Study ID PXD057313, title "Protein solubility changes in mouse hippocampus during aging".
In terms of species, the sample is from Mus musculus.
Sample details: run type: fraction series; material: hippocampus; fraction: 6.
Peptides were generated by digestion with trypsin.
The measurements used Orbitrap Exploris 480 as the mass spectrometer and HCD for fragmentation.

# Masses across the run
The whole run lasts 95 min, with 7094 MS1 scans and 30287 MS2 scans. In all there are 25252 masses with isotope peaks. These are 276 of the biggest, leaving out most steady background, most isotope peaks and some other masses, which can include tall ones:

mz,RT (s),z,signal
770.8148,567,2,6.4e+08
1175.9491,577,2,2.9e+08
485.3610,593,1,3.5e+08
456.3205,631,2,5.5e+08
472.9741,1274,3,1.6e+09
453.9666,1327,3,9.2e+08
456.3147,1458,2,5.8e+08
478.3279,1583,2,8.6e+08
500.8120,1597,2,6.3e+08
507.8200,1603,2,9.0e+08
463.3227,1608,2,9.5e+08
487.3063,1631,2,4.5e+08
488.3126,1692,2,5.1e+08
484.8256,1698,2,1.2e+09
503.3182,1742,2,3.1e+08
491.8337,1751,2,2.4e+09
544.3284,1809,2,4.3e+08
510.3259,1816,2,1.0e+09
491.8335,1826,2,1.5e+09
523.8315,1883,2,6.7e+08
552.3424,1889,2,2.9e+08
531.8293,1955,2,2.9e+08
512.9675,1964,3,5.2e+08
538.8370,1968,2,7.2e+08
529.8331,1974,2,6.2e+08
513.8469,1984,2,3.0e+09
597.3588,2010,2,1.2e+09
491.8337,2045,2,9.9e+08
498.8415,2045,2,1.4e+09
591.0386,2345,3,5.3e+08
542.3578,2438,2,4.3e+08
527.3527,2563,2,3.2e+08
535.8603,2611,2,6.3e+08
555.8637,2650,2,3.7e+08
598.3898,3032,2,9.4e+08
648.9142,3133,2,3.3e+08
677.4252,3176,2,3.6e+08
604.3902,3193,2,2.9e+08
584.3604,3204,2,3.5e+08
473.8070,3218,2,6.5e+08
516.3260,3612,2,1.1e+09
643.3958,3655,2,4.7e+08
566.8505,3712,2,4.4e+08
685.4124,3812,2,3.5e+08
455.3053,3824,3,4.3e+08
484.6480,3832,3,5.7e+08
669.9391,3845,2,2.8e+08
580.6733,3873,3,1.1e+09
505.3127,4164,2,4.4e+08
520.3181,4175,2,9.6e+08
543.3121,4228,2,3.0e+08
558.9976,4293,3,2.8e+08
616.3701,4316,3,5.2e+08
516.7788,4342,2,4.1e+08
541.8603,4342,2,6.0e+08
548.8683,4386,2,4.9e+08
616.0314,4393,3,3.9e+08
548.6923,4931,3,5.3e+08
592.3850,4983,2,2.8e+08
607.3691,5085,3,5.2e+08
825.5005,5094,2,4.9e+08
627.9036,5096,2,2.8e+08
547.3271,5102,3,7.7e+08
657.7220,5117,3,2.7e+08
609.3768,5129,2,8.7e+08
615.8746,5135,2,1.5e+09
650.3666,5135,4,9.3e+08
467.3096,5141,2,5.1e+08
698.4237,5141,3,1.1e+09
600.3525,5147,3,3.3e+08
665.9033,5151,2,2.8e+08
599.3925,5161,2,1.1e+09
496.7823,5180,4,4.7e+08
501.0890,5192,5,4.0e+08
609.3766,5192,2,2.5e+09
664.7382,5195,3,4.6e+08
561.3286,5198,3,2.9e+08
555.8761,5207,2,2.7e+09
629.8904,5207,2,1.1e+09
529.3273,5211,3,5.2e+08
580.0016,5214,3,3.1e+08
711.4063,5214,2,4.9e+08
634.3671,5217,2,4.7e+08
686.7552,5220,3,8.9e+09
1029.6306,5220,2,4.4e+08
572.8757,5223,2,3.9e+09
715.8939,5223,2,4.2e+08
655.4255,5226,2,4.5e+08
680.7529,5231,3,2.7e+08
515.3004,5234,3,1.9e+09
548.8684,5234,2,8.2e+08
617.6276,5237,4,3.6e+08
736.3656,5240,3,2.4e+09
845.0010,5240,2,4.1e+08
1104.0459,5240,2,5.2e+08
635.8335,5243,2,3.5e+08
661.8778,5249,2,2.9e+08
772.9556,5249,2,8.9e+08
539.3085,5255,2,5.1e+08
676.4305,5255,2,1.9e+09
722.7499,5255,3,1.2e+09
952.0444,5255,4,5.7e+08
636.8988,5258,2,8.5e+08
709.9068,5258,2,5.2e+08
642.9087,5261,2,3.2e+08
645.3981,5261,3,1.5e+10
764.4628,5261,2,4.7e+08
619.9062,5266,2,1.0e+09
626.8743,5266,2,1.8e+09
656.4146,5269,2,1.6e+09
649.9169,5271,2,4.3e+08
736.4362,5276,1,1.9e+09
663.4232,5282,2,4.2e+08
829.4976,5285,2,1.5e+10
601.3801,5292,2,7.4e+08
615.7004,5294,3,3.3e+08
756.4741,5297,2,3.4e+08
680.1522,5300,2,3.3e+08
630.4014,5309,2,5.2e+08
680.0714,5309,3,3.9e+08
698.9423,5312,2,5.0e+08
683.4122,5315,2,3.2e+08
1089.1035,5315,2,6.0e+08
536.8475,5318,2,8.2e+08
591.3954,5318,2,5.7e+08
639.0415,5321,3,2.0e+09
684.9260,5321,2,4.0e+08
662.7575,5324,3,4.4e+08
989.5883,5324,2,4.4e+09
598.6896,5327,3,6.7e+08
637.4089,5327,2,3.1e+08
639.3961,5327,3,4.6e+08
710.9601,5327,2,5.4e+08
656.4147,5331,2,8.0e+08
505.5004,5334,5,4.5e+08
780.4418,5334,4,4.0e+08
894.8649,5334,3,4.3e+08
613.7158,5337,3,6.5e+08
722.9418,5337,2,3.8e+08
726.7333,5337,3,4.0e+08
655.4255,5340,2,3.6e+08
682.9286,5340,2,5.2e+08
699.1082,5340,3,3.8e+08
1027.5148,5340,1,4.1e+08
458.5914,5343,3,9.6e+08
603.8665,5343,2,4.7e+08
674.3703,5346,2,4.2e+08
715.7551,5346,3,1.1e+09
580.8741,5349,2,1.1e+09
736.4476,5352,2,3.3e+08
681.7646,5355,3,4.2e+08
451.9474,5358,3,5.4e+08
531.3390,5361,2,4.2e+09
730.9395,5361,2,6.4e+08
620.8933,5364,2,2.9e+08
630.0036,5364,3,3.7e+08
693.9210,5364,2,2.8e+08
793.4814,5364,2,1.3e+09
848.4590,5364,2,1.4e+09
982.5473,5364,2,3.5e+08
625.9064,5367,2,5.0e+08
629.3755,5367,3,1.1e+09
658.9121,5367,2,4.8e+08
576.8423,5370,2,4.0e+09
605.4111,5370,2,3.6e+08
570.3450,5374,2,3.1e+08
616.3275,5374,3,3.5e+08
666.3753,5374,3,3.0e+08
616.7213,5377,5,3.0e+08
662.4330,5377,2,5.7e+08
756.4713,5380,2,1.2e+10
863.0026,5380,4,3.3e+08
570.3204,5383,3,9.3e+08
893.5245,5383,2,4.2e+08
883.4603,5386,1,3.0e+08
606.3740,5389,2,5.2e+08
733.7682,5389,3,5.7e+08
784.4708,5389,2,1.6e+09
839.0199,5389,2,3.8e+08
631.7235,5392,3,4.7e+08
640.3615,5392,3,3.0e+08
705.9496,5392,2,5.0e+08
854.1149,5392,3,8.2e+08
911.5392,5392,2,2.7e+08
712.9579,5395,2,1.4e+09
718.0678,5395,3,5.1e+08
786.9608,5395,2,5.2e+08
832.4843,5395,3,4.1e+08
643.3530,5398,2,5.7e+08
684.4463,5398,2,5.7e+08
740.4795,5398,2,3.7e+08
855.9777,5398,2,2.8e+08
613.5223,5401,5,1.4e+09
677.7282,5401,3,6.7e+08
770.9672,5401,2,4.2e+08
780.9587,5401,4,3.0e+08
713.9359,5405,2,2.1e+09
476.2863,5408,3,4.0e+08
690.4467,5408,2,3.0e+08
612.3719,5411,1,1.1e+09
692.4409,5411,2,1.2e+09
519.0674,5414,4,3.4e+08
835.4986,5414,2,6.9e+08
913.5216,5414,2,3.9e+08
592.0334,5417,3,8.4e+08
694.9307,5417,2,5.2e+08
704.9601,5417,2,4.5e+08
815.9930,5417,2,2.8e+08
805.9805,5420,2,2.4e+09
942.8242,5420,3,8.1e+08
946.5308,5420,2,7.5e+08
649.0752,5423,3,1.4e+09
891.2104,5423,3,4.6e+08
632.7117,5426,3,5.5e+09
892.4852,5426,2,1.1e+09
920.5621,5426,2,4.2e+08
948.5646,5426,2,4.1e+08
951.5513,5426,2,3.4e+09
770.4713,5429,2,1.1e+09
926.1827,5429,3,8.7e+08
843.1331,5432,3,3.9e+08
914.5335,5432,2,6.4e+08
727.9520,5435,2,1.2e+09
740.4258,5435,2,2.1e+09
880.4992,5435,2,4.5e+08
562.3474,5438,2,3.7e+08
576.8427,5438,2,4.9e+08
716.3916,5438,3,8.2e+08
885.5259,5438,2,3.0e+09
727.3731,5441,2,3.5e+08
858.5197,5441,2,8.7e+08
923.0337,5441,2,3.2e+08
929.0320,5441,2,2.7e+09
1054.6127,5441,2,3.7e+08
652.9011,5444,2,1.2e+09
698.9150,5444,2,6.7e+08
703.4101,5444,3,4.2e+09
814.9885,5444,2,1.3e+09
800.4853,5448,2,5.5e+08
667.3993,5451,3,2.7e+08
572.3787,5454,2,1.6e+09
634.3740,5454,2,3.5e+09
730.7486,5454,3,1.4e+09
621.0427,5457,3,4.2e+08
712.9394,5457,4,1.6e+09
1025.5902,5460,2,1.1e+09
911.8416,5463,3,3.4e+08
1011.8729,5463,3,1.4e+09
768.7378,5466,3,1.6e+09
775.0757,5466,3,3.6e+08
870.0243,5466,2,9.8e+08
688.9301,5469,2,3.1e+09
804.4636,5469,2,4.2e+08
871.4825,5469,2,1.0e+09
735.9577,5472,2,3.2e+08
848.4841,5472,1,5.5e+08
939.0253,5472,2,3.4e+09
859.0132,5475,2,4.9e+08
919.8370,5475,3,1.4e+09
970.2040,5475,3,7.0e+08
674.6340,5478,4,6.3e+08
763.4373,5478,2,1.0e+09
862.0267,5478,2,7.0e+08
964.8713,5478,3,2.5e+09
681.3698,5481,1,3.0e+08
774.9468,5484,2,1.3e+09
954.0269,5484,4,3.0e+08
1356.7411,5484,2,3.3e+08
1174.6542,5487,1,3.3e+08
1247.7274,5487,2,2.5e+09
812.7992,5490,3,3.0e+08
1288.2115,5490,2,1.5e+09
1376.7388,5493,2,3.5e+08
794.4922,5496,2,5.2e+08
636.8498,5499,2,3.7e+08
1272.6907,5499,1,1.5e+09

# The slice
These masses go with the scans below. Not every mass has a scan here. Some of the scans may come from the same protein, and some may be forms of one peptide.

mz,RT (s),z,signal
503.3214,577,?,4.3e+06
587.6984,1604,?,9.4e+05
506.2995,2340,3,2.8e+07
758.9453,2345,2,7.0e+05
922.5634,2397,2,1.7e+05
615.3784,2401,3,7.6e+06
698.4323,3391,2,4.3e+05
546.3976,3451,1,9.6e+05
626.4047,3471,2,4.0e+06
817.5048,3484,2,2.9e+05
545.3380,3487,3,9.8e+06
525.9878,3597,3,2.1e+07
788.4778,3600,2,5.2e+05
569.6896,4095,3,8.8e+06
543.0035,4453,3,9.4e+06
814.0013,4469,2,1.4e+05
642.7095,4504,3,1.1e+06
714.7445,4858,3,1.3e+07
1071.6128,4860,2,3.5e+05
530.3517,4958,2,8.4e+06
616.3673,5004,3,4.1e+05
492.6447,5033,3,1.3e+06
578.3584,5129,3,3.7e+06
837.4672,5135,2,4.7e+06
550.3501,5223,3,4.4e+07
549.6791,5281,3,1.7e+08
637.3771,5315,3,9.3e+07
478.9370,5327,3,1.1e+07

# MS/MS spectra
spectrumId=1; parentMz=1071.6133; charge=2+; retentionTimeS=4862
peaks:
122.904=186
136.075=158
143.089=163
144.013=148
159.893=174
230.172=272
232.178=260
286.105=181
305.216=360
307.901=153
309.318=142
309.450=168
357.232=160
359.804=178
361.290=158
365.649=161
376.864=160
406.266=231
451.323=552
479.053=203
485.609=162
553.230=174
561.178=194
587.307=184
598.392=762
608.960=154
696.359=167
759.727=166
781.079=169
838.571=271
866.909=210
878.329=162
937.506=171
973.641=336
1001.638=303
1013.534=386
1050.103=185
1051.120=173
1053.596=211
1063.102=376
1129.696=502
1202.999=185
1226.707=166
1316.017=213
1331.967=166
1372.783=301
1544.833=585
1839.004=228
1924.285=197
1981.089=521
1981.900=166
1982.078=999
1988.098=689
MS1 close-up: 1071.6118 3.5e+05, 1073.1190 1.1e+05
Annotation: 451.323 y1+ +K[TMTpro]; 598.392 y2+ +F; 1013.534 y7+; 406.266 b1+ +[TMTpro]-T; 838.571 b2+ +K[TMTpro]; 1001.638 b3+ +Y; 1129.696 b4+ +Q; 1372.783 b7+ +GGE; 1544.833 b9+ +GD; 1226.707 b6-NH3+; 973.641 a3+; 1063.102 prec-NH3++; 136.075 imm. Y; 305.216 tag ion
Suggested sequence: [TMTpro]-TK[TMTpro]YQGGEGDFK[TMTpro], probability 99%
Source protein: Claudin-10 (Cldn10, Q9Z0S6)

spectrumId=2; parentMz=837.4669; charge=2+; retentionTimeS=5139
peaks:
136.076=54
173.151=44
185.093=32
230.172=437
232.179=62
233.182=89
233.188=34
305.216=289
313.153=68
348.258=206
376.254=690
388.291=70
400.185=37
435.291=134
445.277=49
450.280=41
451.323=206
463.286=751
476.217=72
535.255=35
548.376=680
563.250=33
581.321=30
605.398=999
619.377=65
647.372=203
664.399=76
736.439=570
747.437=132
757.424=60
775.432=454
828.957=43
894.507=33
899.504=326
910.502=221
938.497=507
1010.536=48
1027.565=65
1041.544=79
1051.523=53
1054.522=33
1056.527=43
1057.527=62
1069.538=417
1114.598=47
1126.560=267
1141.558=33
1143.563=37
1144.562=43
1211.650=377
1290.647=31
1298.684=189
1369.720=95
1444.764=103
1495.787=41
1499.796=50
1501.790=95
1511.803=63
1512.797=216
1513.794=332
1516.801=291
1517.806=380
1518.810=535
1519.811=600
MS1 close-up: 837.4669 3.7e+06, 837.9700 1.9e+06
Annotation: 451.323 y1+ +K[TMTpro]; 548.376 y2+ +P; 605.398 y3+ +G; 736.439 y4+ +M; 899.504 y5+ +Y; 1027.565 y6+ +Q; 1114.598 y7+ +S; 1211.650 y8+ +P; 1298.684 y9+ +S; 376.254 b1+ +[TMTpro]-A; 463.286 b2+ +S; 647.372 b4+ +PS; 775.432 b5+ +Q; 938.497 b6+ +Y; 1069.538 b7+ +M; 1126.560 b8+ +G; 1010.536 y6-NH3+; 445.277 b2-H2O+; 757.424 b5-H2O+; 1051.523 b7-H2O+; 348.258 a1+; 435.291 a2+; 619.377 a4+; 747.437 a5+; 910.502 a6+; 1041.544 a7+; 828.957 prec-NH3++; 185.093 internal SP; 313.153 internal PSQ; 400.185 internal SPSQ; 476.217 internal PSQY; 136.076 imm. Y; 305.216 tag ion
Suggested sequence: [TMTpro]-ASPSQYMGPK[TMTpro], probability 99%
Source protein: N-acyl-phosphatidylethanolamine-hydrolyzing phospholipase D (Napepld, Q8BH82)

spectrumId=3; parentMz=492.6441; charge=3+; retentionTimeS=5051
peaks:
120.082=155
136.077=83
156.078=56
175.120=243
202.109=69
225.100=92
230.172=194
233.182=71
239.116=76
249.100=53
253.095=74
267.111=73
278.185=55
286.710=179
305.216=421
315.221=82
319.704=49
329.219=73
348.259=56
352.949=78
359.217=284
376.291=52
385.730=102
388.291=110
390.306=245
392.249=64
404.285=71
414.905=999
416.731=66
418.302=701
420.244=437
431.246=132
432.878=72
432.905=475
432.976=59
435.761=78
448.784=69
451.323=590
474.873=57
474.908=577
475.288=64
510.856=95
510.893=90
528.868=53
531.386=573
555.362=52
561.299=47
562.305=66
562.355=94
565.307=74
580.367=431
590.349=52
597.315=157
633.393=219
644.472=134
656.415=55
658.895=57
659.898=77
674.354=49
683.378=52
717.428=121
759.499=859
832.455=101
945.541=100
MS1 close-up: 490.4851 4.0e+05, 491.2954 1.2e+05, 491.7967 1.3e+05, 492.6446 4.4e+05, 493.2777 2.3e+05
Annotation: 451.323 y1+ +K[TMTpro]; 580.367 y2+ +E; 717.428 y3+ +H; 359.217 y3++; 832.455 y4+ +D; 416.731 y4++; 945.541 y5+ +L; 418.302 b1+ +[TMTpro]-I; 531.386 b2+ +I; 644.472 b3+ +L; 759.499 b4+ +D; 448.784 b5++ +H; 562.355 y2-H2O+; 390.306 a1+; 305.216 tag ion
Suggested sequence: [TMTpro]-IILDHEK[TMTpro], probability 99%
Source protein: Arginine--tRNA ligase, cytoplasmic (Rars1, Q9D0I9)

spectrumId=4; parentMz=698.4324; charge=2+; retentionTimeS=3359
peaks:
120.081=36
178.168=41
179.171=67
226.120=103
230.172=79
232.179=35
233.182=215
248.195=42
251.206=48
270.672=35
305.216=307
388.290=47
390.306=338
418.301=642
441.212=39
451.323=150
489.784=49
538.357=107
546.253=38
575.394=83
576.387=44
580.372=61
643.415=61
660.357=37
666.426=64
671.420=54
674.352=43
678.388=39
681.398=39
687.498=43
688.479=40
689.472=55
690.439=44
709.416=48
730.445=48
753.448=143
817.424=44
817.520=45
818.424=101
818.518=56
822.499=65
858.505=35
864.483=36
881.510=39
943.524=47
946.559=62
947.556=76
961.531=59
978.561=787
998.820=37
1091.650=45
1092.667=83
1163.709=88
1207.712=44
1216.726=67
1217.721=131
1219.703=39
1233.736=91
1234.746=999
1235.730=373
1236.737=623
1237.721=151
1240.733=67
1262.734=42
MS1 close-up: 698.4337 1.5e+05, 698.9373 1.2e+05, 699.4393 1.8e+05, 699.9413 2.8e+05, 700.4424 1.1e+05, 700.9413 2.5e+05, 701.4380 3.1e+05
Annotation: 451.323 y1+ +K[TMTpro]; 538.357 y2+ +S; 753.448 y4+ +SQ; 881.510 y5+ +Q; 978.561 y6+ +P; 489.784 y6++; 418.301 b1+ +[TMTpro]-L; 643.415 b3+ +PQ; 730.445 b4+ +S; 858.505 b5+ +Q; 864.483 y5-NH3+; 961.531 y6-NH3+; 390.306 a1+; 441.212 internal PQSQ; 305.216 tag ion
Suggested sequence: [TMTpro]-LPQSQSK[TMTpro], probability 98%
Source protein: Serine/threonine-protein kinase PAK 5 (Pak5, Q8C015)

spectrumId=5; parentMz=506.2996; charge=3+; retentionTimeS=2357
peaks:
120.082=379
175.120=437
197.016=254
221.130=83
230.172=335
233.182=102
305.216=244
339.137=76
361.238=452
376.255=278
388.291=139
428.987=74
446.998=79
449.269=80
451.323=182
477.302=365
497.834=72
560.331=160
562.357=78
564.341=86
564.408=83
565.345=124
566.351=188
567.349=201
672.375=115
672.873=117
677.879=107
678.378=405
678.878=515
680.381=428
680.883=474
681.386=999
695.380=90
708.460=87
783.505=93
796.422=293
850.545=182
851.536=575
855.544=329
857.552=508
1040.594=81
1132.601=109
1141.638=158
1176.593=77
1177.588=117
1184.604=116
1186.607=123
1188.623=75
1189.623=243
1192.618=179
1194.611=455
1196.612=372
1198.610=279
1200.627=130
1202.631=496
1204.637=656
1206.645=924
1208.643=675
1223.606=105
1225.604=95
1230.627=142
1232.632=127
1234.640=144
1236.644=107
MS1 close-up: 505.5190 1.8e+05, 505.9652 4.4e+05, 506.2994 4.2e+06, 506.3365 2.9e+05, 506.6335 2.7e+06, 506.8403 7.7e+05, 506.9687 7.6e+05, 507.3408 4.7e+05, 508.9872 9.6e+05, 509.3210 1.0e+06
Annotation: 175.120 y1+ +R; 361.238 y3++ +NK[TMTpro]; 1040.594 y6+ +FGD; 1141.638 y7+ +T; 376.255 b1+ +[TMTpro]-A; 477.302 b2+ +T; 796.422 b5+ +FGD; 120.082 imm. F; 305.216 tag ion
Suggested sequence: [TMTpro]-ATFGDNK[TMTpro]R, probability 98%
Source protein: Prolyl endopeptidase-like (Prepl, Q8C167)

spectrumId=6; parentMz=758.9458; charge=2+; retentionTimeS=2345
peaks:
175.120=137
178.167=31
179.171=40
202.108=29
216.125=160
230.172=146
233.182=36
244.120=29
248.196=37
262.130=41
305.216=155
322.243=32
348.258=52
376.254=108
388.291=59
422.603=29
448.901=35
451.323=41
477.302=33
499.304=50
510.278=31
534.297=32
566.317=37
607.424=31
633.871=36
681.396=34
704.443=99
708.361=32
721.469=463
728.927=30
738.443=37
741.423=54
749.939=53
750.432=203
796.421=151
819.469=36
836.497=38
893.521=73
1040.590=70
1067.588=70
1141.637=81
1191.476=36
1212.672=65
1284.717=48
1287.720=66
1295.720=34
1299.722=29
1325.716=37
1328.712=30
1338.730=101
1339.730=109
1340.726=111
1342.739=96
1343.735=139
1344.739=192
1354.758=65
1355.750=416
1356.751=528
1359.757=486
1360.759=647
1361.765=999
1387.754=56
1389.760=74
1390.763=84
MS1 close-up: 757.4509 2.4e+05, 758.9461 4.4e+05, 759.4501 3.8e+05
Same neutral mass as scan 5, at another charge and at about the same time. The peaks in common include that scan's b1+, b2+, b5+, y1+, y6+ and y7+.
Annotation: 175.120 y1+ +R; 607.424 y2+ +K[TMTpro]; 721.469 y3+ +N; 836.497 y4+ +D; 893.521 y5+ +G; 1040.590 y6+ +F; 1141.637 y7+ +T; 376.254 b1+ +[TMTpro]-A; 477.302 b2+ +T; 681.396 b4+ +FG; 796.421 b5+ +D; 704.443 y3-NH3+; 819.469 y4-NH3+; 348.258 a1+; 749.939 prec-H2O++; 750.432 prec-NH3++; 305.216 tag ion
Suggested sequence: [TMTpro]-ATFGDNK[TMTpro]R, probability 99%
Source protein: Prolyl endopeptidase-like (Prepl, Q8C167)

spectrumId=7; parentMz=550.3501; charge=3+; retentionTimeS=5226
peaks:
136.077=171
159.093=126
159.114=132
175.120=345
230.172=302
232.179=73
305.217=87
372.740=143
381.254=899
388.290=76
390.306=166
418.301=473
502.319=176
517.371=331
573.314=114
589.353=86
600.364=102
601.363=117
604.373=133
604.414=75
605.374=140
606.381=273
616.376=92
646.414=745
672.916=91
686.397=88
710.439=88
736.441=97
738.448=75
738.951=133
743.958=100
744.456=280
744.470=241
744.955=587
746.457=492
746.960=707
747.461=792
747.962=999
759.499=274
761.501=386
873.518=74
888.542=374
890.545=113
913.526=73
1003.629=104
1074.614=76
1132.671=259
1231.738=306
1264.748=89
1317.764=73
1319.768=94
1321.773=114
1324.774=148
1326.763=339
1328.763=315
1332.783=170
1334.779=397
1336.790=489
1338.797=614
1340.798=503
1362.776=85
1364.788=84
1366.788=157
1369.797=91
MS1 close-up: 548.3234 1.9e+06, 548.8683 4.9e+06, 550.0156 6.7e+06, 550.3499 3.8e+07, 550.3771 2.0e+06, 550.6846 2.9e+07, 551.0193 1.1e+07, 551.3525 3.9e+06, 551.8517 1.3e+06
Annotation: 175.120 y1+ +R; 761.501 y4+ +PGK[TMTpro]; 381.254 y4++; 890.545 y5+ +E; 1003.629 y6+ +I; 502.319 y6++; 1132.671 y7+ +E; 1231.738 y8+ +V; 616.376 y8++; 418.301 b1+ +[TMTpro]-L; 517.371 b2+ +V; 646.414 b3+ +E; 759.499 b4+ +I; 888.542 b5+ +E; 744.470 y4-NH3+; 372.740 y4-NH3++; 873.518 y5-NH3+; 390.306 a1+; 305.217 tag ion
Suggested sequence: [TMTpro]-LVEIEPGK[TMTpro]R, probability 99%
Source protein: Ras-related protein Rab-39B (Rab39b, Q8BHC1)

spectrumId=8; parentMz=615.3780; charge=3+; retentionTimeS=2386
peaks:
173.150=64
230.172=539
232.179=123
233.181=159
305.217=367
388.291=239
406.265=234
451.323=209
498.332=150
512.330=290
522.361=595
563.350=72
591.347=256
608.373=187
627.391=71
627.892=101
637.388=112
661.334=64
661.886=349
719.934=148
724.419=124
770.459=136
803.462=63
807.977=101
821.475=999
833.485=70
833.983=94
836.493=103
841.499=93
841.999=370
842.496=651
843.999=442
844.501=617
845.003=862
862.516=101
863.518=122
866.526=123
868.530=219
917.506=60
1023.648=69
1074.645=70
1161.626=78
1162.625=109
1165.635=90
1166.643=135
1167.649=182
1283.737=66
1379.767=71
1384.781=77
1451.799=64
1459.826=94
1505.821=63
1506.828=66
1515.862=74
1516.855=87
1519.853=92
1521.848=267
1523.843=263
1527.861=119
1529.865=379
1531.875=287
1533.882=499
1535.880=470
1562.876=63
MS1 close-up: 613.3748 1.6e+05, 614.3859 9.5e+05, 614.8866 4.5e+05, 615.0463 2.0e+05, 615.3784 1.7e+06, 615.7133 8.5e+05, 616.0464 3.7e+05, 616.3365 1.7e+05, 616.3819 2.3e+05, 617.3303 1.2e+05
Annotation: 451.323 y1+ +K[TMTpro]; 522.361 y2+ +A; 637.388 y3+ +D; 724.419 y4+ +S; 821.475 y5+ +P; 627.391 y6++ +K[TMTpro]; 719.934 y8++ +GQ; 406.265 b1+ +[TMTpro]-T; 591.347 b3+ +GQ; 1023.648 b4+ +K[TMTpro]; 512.330 b4++; 661.886 b7++ +PSD; 803.462 y5-H2O+; 563.350 a3+; 305.217 tag ion; 627.892 y6++ isotope
Suggested sequence: [TMTpro]-TGQK[TMTpro]PSDAK[TMTpro], probability 99%
Source protein: Dynein axonemal light chain 1 (Dnal1, Q05A62)

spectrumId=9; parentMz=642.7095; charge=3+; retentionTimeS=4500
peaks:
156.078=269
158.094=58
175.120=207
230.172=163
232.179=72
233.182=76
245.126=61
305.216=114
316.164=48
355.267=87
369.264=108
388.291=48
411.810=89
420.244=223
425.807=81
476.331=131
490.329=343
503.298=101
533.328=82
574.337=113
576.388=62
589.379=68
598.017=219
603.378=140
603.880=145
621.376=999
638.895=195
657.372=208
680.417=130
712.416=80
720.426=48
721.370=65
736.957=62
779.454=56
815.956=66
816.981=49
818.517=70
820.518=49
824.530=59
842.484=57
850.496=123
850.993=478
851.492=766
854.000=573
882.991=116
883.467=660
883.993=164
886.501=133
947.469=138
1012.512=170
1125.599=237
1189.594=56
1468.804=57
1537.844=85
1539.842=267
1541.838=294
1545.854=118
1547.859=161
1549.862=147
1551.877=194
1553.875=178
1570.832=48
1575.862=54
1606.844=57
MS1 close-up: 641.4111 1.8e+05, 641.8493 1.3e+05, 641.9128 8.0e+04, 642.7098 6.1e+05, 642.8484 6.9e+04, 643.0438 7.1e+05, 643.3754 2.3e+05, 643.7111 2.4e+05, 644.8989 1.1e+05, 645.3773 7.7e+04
Annotation: 175.120 y1+ +R; 503.298 y4+ +LQS; 721.370 y6+ +AM[Oxidation]; 947.469 y8+ +PE; 1189.594 y10+ +IE; 369.264 b1++ +[TMTpro]-K[TMTpro]; 425.807 b2++ +I; 490.329 b3++ +E; 603.378 b5++ +PE; 638.895 b6++ +A; 712.416 b7++ +M[Oxidation]; 158.094 y1-NH3+; 245.126 y2-NH3+; 657.372 y6-CH4SO+; 883.467 y8-CH4SO+; 1012.512 y9-CH4SO+; 1125.599 y10-CH4SO+; 621.376 prec-CH4SO+++; 305.216 tag ion; 603.880 b5++ isotope
Suggested sequence: [TMTpro]-K[TMTpro]IEPEAM[Oxidation]LQSR, probability 99%
Source protein: Band 4.1-like protein 1 (Epb41l1, Q9Z2H5)

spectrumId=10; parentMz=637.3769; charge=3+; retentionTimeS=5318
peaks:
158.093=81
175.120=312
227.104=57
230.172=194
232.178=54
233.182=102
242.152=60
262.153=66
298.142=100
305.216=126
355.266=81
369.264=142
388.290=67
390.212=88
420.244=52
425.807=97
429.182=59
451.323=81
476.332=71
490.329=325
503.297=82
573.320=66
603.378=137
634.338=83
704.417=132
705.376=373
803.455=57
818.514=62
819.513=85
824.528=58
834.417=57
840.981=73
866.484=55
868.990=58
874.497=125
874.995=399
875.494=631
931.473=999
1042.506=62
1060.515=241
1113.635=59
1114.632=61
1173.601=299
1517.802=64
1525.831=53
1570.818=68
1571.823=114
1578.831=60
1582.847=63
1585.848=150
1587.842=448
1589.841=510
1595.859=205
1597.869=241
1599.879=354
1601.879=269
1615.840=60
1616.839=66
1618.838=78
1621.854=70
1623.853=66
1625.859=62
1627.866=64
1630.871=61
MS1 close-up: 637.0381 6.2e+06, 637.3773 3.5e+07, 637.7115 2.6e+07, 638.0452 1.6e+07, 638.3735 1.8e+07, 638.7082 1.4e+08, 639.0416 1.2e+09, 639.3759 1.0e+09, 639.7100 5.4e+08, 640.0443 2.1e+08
Against scan 9, the neutral mass is about 16.00 Da lighter. Recurring here: scan 9's b1++, b2++, b3++, b5++, y1+ and y4+. Moved by the same mass, divided by the ion's charge: that scan's b7++ to 704.417, y6+ to 705.376, y8+ to 931.473, y10+ to 1173.601.
Annotation: 175.120 y1+ +R; 262.153 y2+ +S; 390.212 y3+ +Q; 503.297 y4+ +L; 634.338 y5+ +M; 705.376 y6+ +A; 834.417 y7+ +E; 931.473 y8+ +P; 1060.515 y9+ +E; 1173.601 y10+ +I; 369.264 b1++ +[TMTpro]-K[TMTpro]; 425.807 b2++ +I; 490.329 b3++ +E; 603.378 b5++ +PE; 704.417 b7++ +AM; 158.093 y1-NH3+; 1042.506 y9-H2O+; 298.142 internal PEA; 429.182 internal PEAM; 305.216 tag ion
Suggested sequence: [TMTpro]-K[TMTpro]IEPEAMLQSR, probability 99%
Source protein: Band 4.1-like protein 1 (Epb41l1, Q9Z2H5)

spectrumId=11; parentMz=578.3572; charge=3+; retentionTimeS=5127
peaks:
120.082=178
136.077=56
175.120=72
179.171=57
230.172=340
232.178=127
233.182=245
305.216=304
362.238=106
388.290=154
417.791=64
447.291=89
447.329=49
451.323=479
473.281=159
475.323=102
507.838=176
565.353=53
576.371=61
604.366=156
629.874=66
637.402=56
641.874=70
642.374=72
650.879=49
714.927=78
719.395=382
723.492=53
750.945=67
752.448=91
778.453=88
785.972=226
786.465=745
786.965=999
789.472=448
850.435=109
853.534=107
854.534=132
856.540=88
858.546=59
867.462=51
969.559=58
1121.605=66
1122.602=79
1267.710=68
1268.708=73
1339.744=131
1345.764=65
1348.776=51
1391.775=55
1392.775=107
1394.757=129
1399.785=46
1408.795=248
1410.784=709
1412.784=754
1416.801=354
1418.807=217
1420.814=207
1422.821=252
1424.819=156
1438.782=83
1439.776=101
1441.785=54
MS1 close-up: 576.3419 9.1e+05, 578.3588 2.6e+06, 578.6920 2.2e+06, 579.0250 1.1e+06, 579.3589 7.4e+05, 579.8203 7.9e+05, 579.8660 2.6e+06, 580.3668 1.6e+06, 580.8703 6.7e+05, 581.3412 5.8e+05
Annotation: 451.323 y1+ +K[TMTpro]; 507.838 y3++ +MK[TMTpro]; 565.353 y4++ +D; 629.874 y5++ +E; 362.238 b1+ +[TMTpro]-G; 475.323 b2+ +L; 604.366 b3+ +E; 719.395 b4+ +D; 850.435 b5+ +M; 641.874 b6++ +K[TMTpro]; 447.329 a2+; 576.371 a3+; 305.216 tag ion; 642.374 b6++ isotope
Suggested sequence: [TMTpro]-GLEDMK[TMTpro]K[TMTpro], probability 99%
Source protein: Transcription elongation regulator 1 (Tcerg1, Q8CGF7)

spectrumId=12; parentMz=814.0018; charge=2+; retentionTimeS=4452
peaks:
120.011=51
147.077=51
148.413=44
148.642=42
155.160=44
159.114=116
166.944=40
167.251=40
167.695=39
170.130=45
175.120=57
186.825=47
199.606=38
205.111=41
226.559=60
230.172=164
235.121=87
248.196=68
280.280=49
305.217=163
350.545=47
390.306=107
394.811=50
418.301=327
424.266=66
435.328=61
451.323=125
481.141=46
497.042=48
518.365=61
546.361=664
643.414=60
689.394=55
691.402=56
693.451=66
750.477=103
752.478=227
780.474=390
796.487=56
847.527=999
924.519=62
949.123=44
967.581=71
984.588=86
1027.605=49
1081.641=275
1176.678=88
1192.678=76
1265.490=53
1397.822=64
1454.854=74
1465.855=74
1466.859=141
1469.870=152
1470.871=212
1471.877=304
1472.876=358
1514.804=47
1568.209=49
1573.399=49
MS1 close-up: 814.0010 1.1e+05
Annotation: 451.323 y1+ +K[TMTpro]; 693.451 y3+ +LE; 750.477 y4+ +G; 847.527 y5+ +P; 424.266 y5++; 984.588 y6+ +H; 1081.641 y7+ +P; 418.301 b1+ +[TMTpro]-L; 546.361 b2+ +Q; 643.414 b3+ +P; 780.474 b4+ +H; 1176.678 b8+; 1192.678 y8-NH3+; 390.306 a1+; 518.365 a2+; 752.478 a4+; 235.121 internal PH; 305.217 tag ion
Suggested sequence: [TMTpro]-LQPHPGLEK[TMTpro], probability 99%
Source protein: Malectin (Mlec, Q6ZQI3)

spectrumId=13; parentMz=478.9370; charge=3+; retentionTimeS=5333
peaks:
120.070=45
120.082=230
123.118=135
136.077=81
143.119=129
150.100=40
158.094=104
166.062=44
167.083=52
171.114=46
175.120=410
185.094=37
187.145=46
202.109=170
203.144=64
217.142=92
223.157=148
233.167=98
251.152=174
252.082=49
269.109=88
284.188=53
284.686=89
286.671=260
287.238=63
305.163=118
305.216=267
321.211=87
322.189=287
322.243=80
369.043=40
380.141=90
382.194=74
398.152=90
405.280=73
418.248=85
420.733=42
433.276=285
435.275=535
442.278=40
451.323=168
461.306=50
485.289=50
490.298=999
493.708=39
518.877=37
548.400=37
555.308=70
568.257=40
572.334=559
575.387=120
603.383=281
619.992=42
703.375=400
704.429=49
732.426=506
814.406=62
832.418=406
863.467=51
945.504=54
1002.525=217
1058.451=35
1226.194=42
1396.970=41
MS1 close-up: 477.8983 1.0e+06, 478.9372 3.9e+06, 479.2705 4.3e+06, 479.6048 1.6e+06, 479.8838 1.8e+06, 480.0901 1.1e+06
Annotation: 175.120 y1+ +R; 322.189 y2+ +F; 435.275 y3+ +L; 572.334 y4+ +H; 286.671 y4++; 703.375 y5+ +M; 832.418 y6+ +E; 945.504 y7+ +I; 1002.525 y8+ +G; 433.276 b1+ +[TMTpro]-Q; 490.298 b2+ +G; 603.383 b3+ +I; 732.426 b4+ +E; 863.467 b5+ +M; 158.094 y1-NH3+; 305.163 y2-NH3+; 418.248 y3-NH3+; 555.308 y4-NH3+; 814.406 y6-H2O+; 405.280 a1+; 575.387 a3+; 704.429 a4+; 143.119 internal GI-CO; 171.114 internal GI; 223.157 internal HL-CO; 251.152 internal HL; 269.109 internal MH; 380.141 internal EMH-H2O; 382.194 internal MHL; 398.152 internal EMH; 120.082 imm. F; 305.216 tag ion
Suggested sequence: [TMTpro]-QGIEMHLFR, probability 99%
Source protein: Beta-2-syntrophin (Sntb2, Q61235)

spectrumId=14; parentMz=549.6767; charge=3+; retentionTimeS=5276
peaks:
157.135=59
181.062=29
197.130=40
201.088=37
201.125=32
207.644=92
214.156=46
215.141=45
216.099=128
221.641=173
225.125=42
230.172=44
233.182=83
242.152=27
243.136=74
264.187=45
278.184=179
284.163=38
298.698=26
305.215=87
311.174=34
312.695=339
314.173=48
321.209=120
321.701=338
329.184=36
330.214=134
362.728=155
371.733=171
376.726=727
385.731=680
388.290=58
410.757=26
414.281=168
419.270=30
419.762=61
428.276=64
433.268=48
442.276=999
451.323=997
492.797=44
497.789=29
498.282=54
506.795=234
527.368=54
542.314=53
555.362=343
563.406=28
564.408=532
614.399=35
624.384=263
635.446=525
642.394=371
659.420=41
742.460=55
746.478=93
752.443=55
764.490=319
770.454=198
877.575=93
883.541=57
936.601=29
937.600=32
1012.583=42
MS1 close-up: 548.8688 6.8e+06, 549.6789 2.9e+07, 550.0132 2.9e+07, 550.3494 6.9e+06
Annotation: 451.323 y1+ +K[TMTpro]; 564.408 y2+ +I; 635.446 y3+ +A; 764.490 y4+ +E; 877.575 y5+ +L; 442.276 b1+ +[TMTpro]-H; 221.641 b1++; 555.362 b2+ +L; 278.184 b2++; 642.394 b3+ +S; 321.701 b3++; 770.454 b4+ +Q; 385.731 b4++; 883.541 b5+ +L; 1012.583 b6+ +E; 506.795 b6++; 542.314 b7++ +A; 746.478 y4-H2O+; 624.384 b3-H2O+; 312.695 b3-H2O++; 752.443 b4-H2O+; 376.726 b4-H2O++; 433.268 b5-H2O++; 497.789 b6-H2O++; 498.282 b6-NH3++; 414.281 a1+; 527.368 a2+; 614.399 a3+; 742.460 a4+; 201.088 internal EA; 201.125 internal LS; 214.156 internal QL-CO; 215.141 internal LE-CO; 216.099 internal SQ; 225.125 internal LE-H2O; 242.152 internal QL; 243.136 internal LE; 311.174 internal LSQ-H2O; 314.173 internal LEA; 329.184 internal LSQ; 305.215 tag ion
Suggested sequence: [TMTpro]-HLSQLEAIK[TMTpro], probability 99%
Source protein: Voltage-dependent calcium channel subunit alpha-2/delta-3 (Cacna2d3, Q9Z1L5)

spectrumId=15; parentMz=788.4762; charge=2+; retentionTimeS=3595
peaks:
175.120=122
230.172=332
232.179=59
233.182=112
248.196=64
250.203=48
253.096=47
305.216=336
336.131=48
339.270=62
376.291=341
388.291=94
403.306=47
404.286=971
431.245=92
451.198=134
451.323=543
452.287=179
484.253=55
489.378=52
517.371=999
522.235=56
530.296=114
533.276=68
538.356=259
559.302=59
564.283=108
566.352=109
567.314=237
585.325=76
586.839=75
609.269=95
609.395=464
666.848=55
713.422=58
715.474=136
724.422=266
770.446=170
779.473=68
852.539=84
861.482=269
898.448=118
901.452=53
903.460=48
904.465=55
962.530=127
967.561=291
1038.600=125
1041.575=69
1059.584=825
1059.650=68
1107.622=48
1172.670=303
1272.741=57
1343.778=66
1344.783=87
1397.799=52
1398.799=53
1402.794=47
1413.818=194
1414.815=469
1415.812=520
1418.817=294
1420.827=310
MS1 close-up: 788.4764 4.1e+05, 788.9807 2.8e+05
Annotation: 451.323 y1+ +K[TMTpro]; 538.356 y2+ +S; 609.395 y3+ +A; 724.422 y4+ +D; 861.482 y5+ +H; 431.245 y5++; 962.530 y6+ +T; 1059.584 y7+ +P; 530.296 y7++; 1172.670 y8+ +L; 586.839 y8++; 404.286 b1+ +[TMTpro]-V; 517.371 b2+ +L; 715.474 b4+ +PT; 852.539 b5+ +H; 967.561 b6+ +D; 1038.600 b7+ +A; 1041.575 y7-H2O+; 1107.622 b8-H2O+; 376.291 a1+; 489.378 a2+; 779.473 prec-H2O++; 253.096 internal HD; 451.198 internal PTHD; 522.235 internal PTHDA; 609.269 internal PTHDAS; 305.216 tag ion
Suggested sequence: [TMTpro]-VLPTHDASK[TMTpro], probability 99%
Source protein: Filamin-A (Flna, Q8BTM8)

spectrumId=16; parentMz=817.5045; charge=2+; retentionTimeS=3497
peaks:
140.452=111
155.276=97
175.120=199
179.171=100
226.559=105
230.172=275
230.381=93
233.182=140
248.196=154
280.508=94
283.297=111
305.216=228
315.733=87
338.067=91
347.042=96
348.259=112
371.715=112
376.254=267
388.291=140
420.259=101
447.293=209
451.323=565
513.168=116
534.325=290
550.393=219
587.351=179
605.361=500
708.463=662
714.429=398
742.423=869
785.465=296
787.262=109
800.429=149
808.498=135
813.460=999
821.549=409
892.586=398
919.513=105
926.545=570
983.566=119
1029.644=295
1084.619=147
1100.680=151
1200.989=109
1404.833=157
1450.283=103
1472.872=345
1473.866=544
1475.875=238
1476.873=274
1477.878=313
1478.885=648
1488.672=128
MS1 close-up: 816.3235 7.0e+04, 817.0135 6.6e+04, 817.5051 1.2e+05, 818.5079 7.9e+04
Annotation: 451.323 y1+ +K[TMTpro]; 550.393 y2+ +V; 708.463 y4+ +GT; 821.549 y5+ +I; 892.586 y6+ +A; 1029.644 y7+ +H; 1100.680 y8+ +A; 376.254 b1+ +[TMTpro]-A; 447.293 b2+ +A; 534.325 b3+ +S; 605.361 b4+ +A; 742.423 b5+ +H; 371.715 b5++; 813.460 b6+ +A; 926.545 b7+ +I; 983.566 b8+ +G; 1084.619 b9+ +T; 587.351 b4-H2O+; 348.259 a1+; 714.429 a5+; 785.465 a6+; 808.498 prec-H2O++; 305.216 tag ion
Suggested sequence: [TMTpro]-AASAHAIGTVK[TMTpro], probability 99%
Source protein: cAMP-dependent protein kinase type II-beta regulatory subunit (Prkar2b, P31324)

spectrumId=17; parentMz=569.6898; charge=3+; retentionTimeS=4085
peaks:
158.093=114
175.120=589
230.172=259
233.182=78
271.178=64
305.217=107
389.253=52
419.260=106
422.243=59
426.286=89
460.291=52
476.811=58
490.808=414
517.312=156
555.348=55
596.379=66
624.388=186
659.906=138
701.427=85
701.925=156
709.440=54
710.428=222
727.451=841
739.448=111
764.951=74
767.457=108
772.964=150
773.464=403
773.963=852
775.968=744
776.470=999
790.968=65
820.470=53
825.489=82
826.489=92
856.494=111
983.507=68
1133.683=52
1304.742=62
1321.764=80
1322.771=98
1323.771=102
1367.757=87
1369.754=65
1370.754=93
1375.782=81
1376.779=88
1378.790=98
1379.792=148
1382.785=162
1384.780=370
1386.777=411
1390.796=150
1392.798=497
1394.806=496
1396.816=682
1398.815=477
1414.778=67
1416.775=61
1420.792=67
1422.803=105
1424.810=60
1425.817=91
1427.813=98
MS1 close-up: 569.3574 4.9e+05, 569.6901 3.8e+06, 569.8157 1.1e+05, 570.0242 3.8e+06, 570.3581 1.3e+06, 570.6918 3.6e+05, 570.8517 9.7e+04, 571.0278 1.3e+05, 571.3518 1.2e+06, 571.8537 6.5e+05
Annotation: 175.120 y1+ +R; 389.253 y3+ +TI; 460.291 y4+ +A; 517.312 y5+ +G; 727.451 y7+ +PL; 856.494 y8+ +E; 419.260 b1+ +[TMTpro]-N; 426.286 b2++ +K[TMTpro]; 490.808 b3++ +E; 624.388 b6++ +PLG; 659.906 b7++ +A; 710.428 b8++ +T; 158.093 y1-NH3+; 271.178 y2-NH3+; 709.440 y7-H2O+; 701.427 b8-H2O++; 305.217 tag ion
Suggested sequence: [TMTpro]-NK[TMTpro]EPLGATIR, probability 99%
Source protein: MAGUK p55 subfamily member 3 (Mpp3, O88910)

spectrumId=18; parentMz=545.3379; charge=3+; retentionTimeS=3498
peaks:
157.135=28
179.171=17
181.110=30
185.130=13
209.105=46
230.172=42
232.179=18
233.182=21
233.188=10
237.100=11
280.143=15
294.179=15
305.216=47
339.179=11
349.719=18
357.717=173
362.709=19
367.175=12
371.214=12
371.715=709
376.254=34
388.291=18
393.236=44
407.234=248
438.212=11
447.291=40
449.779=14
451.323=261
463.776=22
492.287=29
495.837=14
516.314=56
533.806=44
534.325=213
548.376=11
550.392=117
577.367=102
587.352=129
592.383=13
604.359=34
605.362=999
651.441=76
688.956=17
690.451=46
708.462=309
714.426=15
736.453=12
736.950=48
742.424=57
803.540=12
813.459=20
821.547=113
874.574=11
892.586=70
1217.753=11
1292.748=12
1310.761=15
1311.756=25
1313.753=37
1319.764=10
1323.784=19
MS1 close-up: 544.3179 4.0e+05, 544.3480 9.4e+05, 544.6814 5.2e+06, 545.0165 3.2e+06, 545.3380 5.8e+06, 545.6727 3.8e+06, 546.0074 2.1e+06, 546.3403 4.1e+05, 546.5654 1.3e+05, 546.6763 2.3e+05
Same neutral mass as scan 16, in a different charge state and at about the same time. Shared peaks include that scan's b5+, b5++, b6+, y1+, y2+, y4+, y5+ and y6+.
Annotation: 451.323 y1+ +K[TMTpro]; 550.392 y2+ +V; 651.441 y3+ +T; 708.462 y4+ +G; 821.547 y5+ +I; 892.586 y6+ +A; 376.254 b1+ +[TMTpro]-A; 447.291 b2+ +A; 534.325 b3+ +S; 605.362 b4+ +A; 742.424 b5+ +H; 371.715 b5++; 813.459 b6+ +A; 407.234 b6++; 463.776 b7++ +I; 492.287 b8++ +G; 690.451 y4-H2O+; 803.540 y5-H2O+; 874.574 y6-H2O+; 516.314 b3-H2O+; 587.352 b4-H2O+; 362.709 b5-H2O++; 533.806 b9-H2O++; 577.367 a4+; 714.426 a5+; 157.135 internal AI-CO; 181.110 internal AH-CO; 185.130 internal AI; 209.105 internal AH; 280.143 internal AHA; 367.175 internal ASAH; 305.216 tag ion
Suggested sequence: [TMTpro]-AASAHAIGTVK[TMTpro], probability 99%
Source protein: cAMP-dependent protein kinase type II-beta regulatory subunit (Prkar2b, P31324)

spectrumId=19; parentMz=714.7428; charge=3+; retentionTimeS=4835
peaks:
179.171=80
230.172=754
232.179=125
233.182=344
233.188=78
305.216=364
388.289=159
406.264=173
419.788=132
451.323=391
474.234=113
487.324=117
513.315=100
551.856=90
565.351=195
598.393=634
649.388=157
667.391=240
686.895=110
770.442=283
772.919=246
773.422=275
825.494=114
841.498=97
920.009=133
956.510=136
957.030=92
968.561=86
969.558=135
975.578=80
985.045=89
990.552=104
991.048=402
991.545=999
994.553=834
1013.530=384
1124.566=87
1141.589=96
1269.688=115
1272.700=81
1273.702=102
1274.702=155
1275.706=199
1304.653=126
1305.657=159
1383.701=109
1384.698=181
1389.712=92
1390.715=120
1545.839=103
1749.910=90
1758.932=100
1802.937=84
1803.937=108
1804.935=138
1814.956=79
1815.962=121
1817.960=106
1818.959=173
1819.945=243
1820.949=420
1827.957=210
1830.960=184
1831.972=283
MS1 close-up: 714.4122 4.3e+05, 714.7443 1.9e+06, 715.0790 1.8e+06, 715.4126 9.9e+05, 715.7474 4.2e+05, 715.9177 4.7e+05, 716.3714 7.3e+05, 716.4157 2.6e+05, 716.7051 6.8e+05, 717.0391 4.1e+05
Same neutral mass as scan 1, at another charge and at about the same time. Shared peaks include that scan's b1+, y1+, y2+ and y7+.
Annotation: 451.323 y1+ +K[TMTpro]; 598.393 y2+ +F; 770.442 y4+ +GD; 956.510 y6+ +GE; 1013.530 y7+ +G; 1141.589 y8+ +Q; 1304.653 y9+ +Y; 406.264 b1+ +[TMTpro]-T; 419.788 b2++ +K[TMTpro]; 565.351 b4++ +YQ; 686.895 b7++ +GGE; 772.919 b9++ +GD; 1124.566 y8-NH3+; 305.216 tag ion; 773.422 b9++ isotope; 1305.657 y9+ isotope
Suggested sequence: [TMTpro]-TK[TMTpro]YQGGEGDFK[TMTpro], probability 99%
Source protein: Claudin-10 (Cldn10, Q9Z0S6)

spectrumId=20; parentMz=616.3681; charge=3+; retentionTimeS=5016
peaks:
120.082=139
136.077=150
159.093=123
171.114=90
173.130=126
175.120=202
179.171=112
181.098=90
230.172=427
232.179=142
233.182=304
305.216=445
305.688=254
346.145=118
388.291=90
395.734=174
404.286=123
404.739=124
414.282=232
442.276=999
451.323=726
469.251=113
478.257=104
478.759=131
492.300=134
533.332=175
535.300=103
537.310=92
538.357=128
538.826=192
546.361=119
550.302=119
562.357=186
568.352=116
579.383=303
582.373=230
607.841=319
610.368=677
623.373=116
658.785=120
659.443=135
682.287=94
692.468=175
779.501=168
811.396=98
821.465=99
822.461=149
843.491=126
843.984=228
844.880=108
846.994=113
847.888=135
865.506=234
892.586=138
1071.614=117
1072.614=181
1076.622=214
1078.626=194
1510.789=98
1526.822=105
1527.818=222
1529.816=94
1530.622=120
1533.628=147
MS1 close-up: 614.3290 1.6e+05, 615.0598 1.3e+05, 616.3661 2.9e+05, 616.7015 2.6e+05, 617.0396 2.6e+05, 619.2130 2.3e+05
Annotation: 451.323 y1+ +K[TMTpro]; 579.383 y2+ +Q; 692.468 y3+ +I; 779.501 y4+ +S; 892.586 y5+ +L; 442.276 b1+ +[TMTpro]-H; 610.368 b3+ +PA; 305.688 b3++; 404.739 b5++ +PT; 478.257 b6++ +M[Oxidation]; 562.357 y2-NH3+; 395.734 b5-H2O++; 469.251 b6-H2O++; 414.282 a1+; 582.373 a3+; 346.145 internal PTM[Oxidation]; 305.216 tag ion
Suggested sequence: [TMTpro]-HPAPTM[Oxidation]LSIQK[TMTpro], probability 99%
Source protein: Transcription elongation regulator 1 (Tcerg1, Q8CGF7)

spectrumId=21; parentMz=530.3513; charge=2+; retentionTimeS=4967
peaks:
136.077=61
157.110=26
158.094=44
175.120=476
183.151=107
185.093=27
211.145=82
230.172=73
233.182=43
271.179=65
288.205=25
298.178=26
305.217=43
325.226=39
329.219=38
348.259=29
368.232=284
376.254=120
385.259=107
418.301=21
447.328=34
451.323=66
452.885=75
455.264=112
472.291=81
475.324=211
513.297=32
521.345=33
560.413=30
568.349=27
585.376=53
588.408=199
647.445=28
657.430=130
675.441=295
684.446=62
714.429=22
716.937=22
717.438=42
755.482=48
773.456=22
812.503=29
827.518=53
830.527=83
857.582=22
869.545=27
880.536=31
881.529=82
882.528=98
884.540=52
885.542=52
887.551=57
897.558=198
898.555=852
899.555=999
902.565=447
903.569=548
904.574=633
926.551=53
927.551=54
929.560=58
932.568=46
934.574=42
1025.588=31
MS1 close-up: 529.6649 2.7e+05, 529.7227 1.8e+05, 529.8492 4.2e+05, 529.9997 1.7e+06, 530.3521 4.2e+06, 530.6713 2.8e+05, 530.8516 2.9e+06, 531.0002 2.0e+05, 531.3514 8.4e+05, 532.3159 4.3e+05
Annotation: 175.120 y1+ +R; 288.205 y2+ +I; 385.259 y3+ +P; 472.291 y4+ +S; 585.376 y5+ +L; 684.446 y6+ +V; 376.254 b1+ +[TMTpro]-A; 475.324 b2+ +V; 588.408 b3+ +L; 675.441 b4+ +S; 157.110 y1-H2O+; 158.094 y1-NH3+; 271.179 y2-NH3+; 368.232 y3-NH3+; 455.264 y4-NH3+; 568.349 y5-NH3+; 657.430 b4-H2O+; 348.259 a1+; 447.328 a2+; 560.413 a3+; 647.445 a4+; 521.345 prec-H2O++; 298.178 internal LSP; 305.217 tag ion
Suggested sequence: [TMTpro]-AVLSPIR, probability 99%
Source protein: [F-actin]-monooxygenase MICAL3 (Mical3, Q8CJ19)

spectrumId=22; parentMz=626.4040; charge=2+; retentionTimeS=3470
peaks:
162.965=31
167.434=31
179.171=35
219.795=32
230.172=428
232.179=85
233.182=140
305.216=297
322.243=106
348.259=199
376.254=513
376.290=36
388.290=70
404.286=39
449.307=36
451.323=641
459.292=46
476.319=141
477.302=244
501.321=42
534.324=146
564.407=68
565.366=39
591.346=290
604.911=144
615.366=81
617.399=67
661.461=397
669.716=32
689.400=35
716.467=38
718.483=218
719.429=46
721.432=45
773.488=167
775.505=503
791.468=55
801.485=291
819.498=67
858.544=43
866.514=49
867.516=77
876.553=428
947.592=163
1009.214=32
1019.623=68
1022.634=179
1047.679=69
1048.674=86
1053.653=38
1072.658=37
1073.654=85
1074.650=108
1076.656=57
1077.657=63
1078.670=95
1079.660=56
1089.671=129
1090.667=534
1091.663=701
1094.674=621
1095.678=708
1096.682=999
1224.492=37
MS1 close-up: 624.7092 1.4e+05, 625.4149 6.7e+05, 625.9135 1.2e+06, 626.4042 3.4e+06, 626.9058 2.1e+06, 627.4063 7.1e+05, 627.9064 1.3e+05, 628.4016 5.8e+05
Annotation: 451.323 y1+ +K[TMTpro]; 564.407 y2+ +L; 661.461 y3+ +P; 718.483 y4+ +G; 775.505 y5+ +G; 876.553 y6+ +T; 376.254 b1+ +[TMTpro]-A; 477.302 b2+ +T; 534.324 b3+ +G; 591.346 b4+ +G; 801.485 b6+ +PL; 858.544 y6-H2O+; 459.292 b2-H2O+; 348.259 a1+; 449.307 a2+; 773.488 a6+; 617.399 prec-H2O++; 305.216 tag ion
Suggested sequence: [TMTpro]-ATGGPLK[TMTpro], probability 99%
Source protein: Thymocyte nuclear protein 1 (Thyn1, Q91YJ3)

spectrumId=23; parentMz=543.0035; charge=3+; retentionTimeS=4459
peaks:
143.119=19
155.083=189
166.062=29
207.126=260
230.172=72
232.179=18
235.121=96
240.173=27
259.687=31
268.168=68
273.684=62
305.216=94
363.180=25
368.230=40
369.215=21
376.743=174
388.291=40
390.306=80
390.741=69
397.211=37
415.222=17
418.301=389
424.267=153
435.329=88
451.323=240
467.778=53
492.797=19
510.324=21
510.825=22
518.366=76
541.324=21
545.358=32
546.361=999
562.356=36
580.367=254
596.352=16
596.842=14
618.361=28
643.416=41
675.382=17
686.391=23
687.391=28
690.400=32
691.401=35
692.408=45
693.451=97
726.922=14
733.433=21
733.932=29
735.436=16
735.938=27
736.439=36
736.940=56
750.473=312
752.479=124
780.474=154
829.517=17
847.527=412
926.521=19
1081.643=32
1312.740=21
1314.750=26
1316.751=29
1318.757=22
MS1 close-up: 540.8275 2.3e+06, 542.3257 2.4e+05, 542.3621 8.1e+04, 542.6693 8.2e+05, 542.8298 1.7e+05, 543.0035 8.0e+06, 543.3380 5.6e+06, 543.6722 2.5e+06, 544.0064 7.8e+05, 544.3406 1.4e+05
The same neutral mass as scan 12, in a different charge state and at about the same time. Shared peaks include scan 12's b3+, b4+, y1+, y3+, y4+, y5+, y5++ and y7+.
Annotation: 451.323 y1+ +K[TMTpro]; 580.367 y2+ +E; 693.451 y3+ +L; 750.473 y4+ +G; 847.527 y5+ +P; 424.267 y5++; 492.797 y6++ +H; 1081.643 y7+ +P; 541.324 y7++; 418.301 b1+ +[TMTpro]-L; 546.361 b2+ +Q; 643.416 b3+ +P; 780.474 b4+ +H; 390.741 b4++; 467.778 b6++ +PG; 562.356 y2-H2O+; 829.517 y5-H2O+; 596.352 y8-H2O++; 596.842 y8-NH3++; 390.306 a1+; 518.366 a2+; 752.479 a4+; 155.083 internal PG; 207.126 internal PH-CO; 235.121 internal PH; 268.168 internal PGL; 363.180 internal QPH; 397.211 internal PGLE; 305.216 tag ion
Suggested sequence: [TMTpro]-LQPHPGLEK[TMTpro], probability 99%
Source protein: Malectin (Mlec, Q6ZQI3)

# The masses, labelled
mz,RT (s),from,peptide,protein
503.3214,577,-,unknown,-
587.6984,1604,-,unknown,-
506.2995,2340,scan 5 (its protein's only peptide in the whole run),[TMTpro]-ATFGDNK[TMTpro]R,Prepl (rests on one peptide)
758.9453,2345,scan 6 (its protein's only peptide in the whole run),[TMTpro]-ATFGDNK[TMTpro]R,Prepl (rests on one peptide)
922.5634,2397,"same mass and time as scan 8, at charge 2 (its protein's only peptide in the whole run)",[TMTpro]-TGQK[TMTpro]PSDAK[TMTpro],Dnal1 (rests on one peptide)
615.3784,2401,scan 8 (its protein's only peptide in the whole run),[TMTpro]-TGQK[TMTpro]PSDAK[TMTpro],Dnal1 (rests on one peptide)
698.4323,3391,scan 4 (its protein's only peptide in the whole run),[TMTpro]-LPQSQSK[TMTpro],Pak5 (rests on one peptide)
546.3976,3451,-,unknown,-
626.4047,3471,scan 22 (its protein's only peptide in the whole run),[TMTpro]-ATGGPLK[TMTpro],Thyn1 (rests on one peptide)
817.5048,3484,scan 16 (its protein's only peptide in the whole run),[TMTpro]-AASAHAIGTVK[TMTpro],Prkar2b (rests on one peptide)
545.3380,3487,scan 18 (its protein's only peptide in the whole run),[TMTpro]-AASAHAIGTVK[TMTpro],Prkar2b (rests on one peptide)
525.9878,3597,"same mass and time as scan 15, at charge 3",[TMTpro]-VLPTHDASK[TMTpro],Flna
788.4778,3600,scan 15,[TMTpro]-VLPTHDASK[TMTpro],Flna
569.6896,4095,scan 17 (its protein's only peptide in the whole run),[TMTpro]-NK[TMTpro]EPLGATIR,Mpp3 (rests on one peptide)
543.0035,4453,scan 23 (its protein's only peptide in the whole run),[TMTpro]-LQPHPGLEK[TMTpro],Mlec (rests on one peptide)
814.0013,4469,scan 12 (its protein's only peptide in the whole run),[TMTpro]-LQPHPGLEK[TMTpro],Mlec (rests on one peptide)
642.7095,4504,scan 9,[TMTpro]-K[TMTpro]IEPEAM[Oxidation]LQSR,Epb41l1
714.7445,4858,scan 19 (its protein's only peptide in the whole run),[TMTpro]-TK[TMTpro]YQGGEGDFK[TMTpro],Cldn10 (rests on one peptide)
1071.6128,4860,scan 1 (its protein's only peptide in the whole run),[TMTpro]-TK[TMTpro]YQGGEGDFK[TMTpro],Cldn10 (rests on one peptide)
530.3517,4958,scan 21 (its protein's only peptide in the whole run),[TMTpro]-AVLSPIR,Mical3 (rests on one peptide)
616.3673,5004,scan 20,[TMTpro]-HPAPTM[Oxidation]LSIQK[TMTpro],Tcerg1
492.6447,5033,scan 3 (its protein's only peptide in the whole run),[TMTpro]-IILDHEK[TMTpro],Rars1 (rests on one peptide)
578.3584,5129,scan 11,[TMTpro]-GLEDMK[TMTpro]K[TMTpro],Tcerg1
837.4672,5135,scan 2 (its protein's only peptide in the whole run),[TMTpro]-ASPSQYMGPK[TMTpro],Napepld (rests on one peptide)
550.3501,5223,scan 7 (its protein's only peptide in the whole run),[TMTpro]-LVEIEPGK[TMTpro]R,Rab39b (rests on one peptide)
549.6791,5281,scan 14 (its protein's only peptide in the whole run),[TMTpro]-HLSQLEAIK[TMTpro],Cacna2d3 (rests on one peptide)
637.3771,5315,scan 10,[TMTpro]-K[TMTpro]IEPEAMLQSR,Epb41l1
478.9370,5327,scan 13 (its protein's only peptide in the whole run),[TMTpro]-QGIEMHLFR,Sntb2 (rests on one peptide)

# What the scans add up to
- Scans 11 and 20: 2 peptides of Transcription elongation regulator 1 (Tcerg1, Q8CGF7). These scans cover residues 582-588 and 591-601 of its 1100 residues.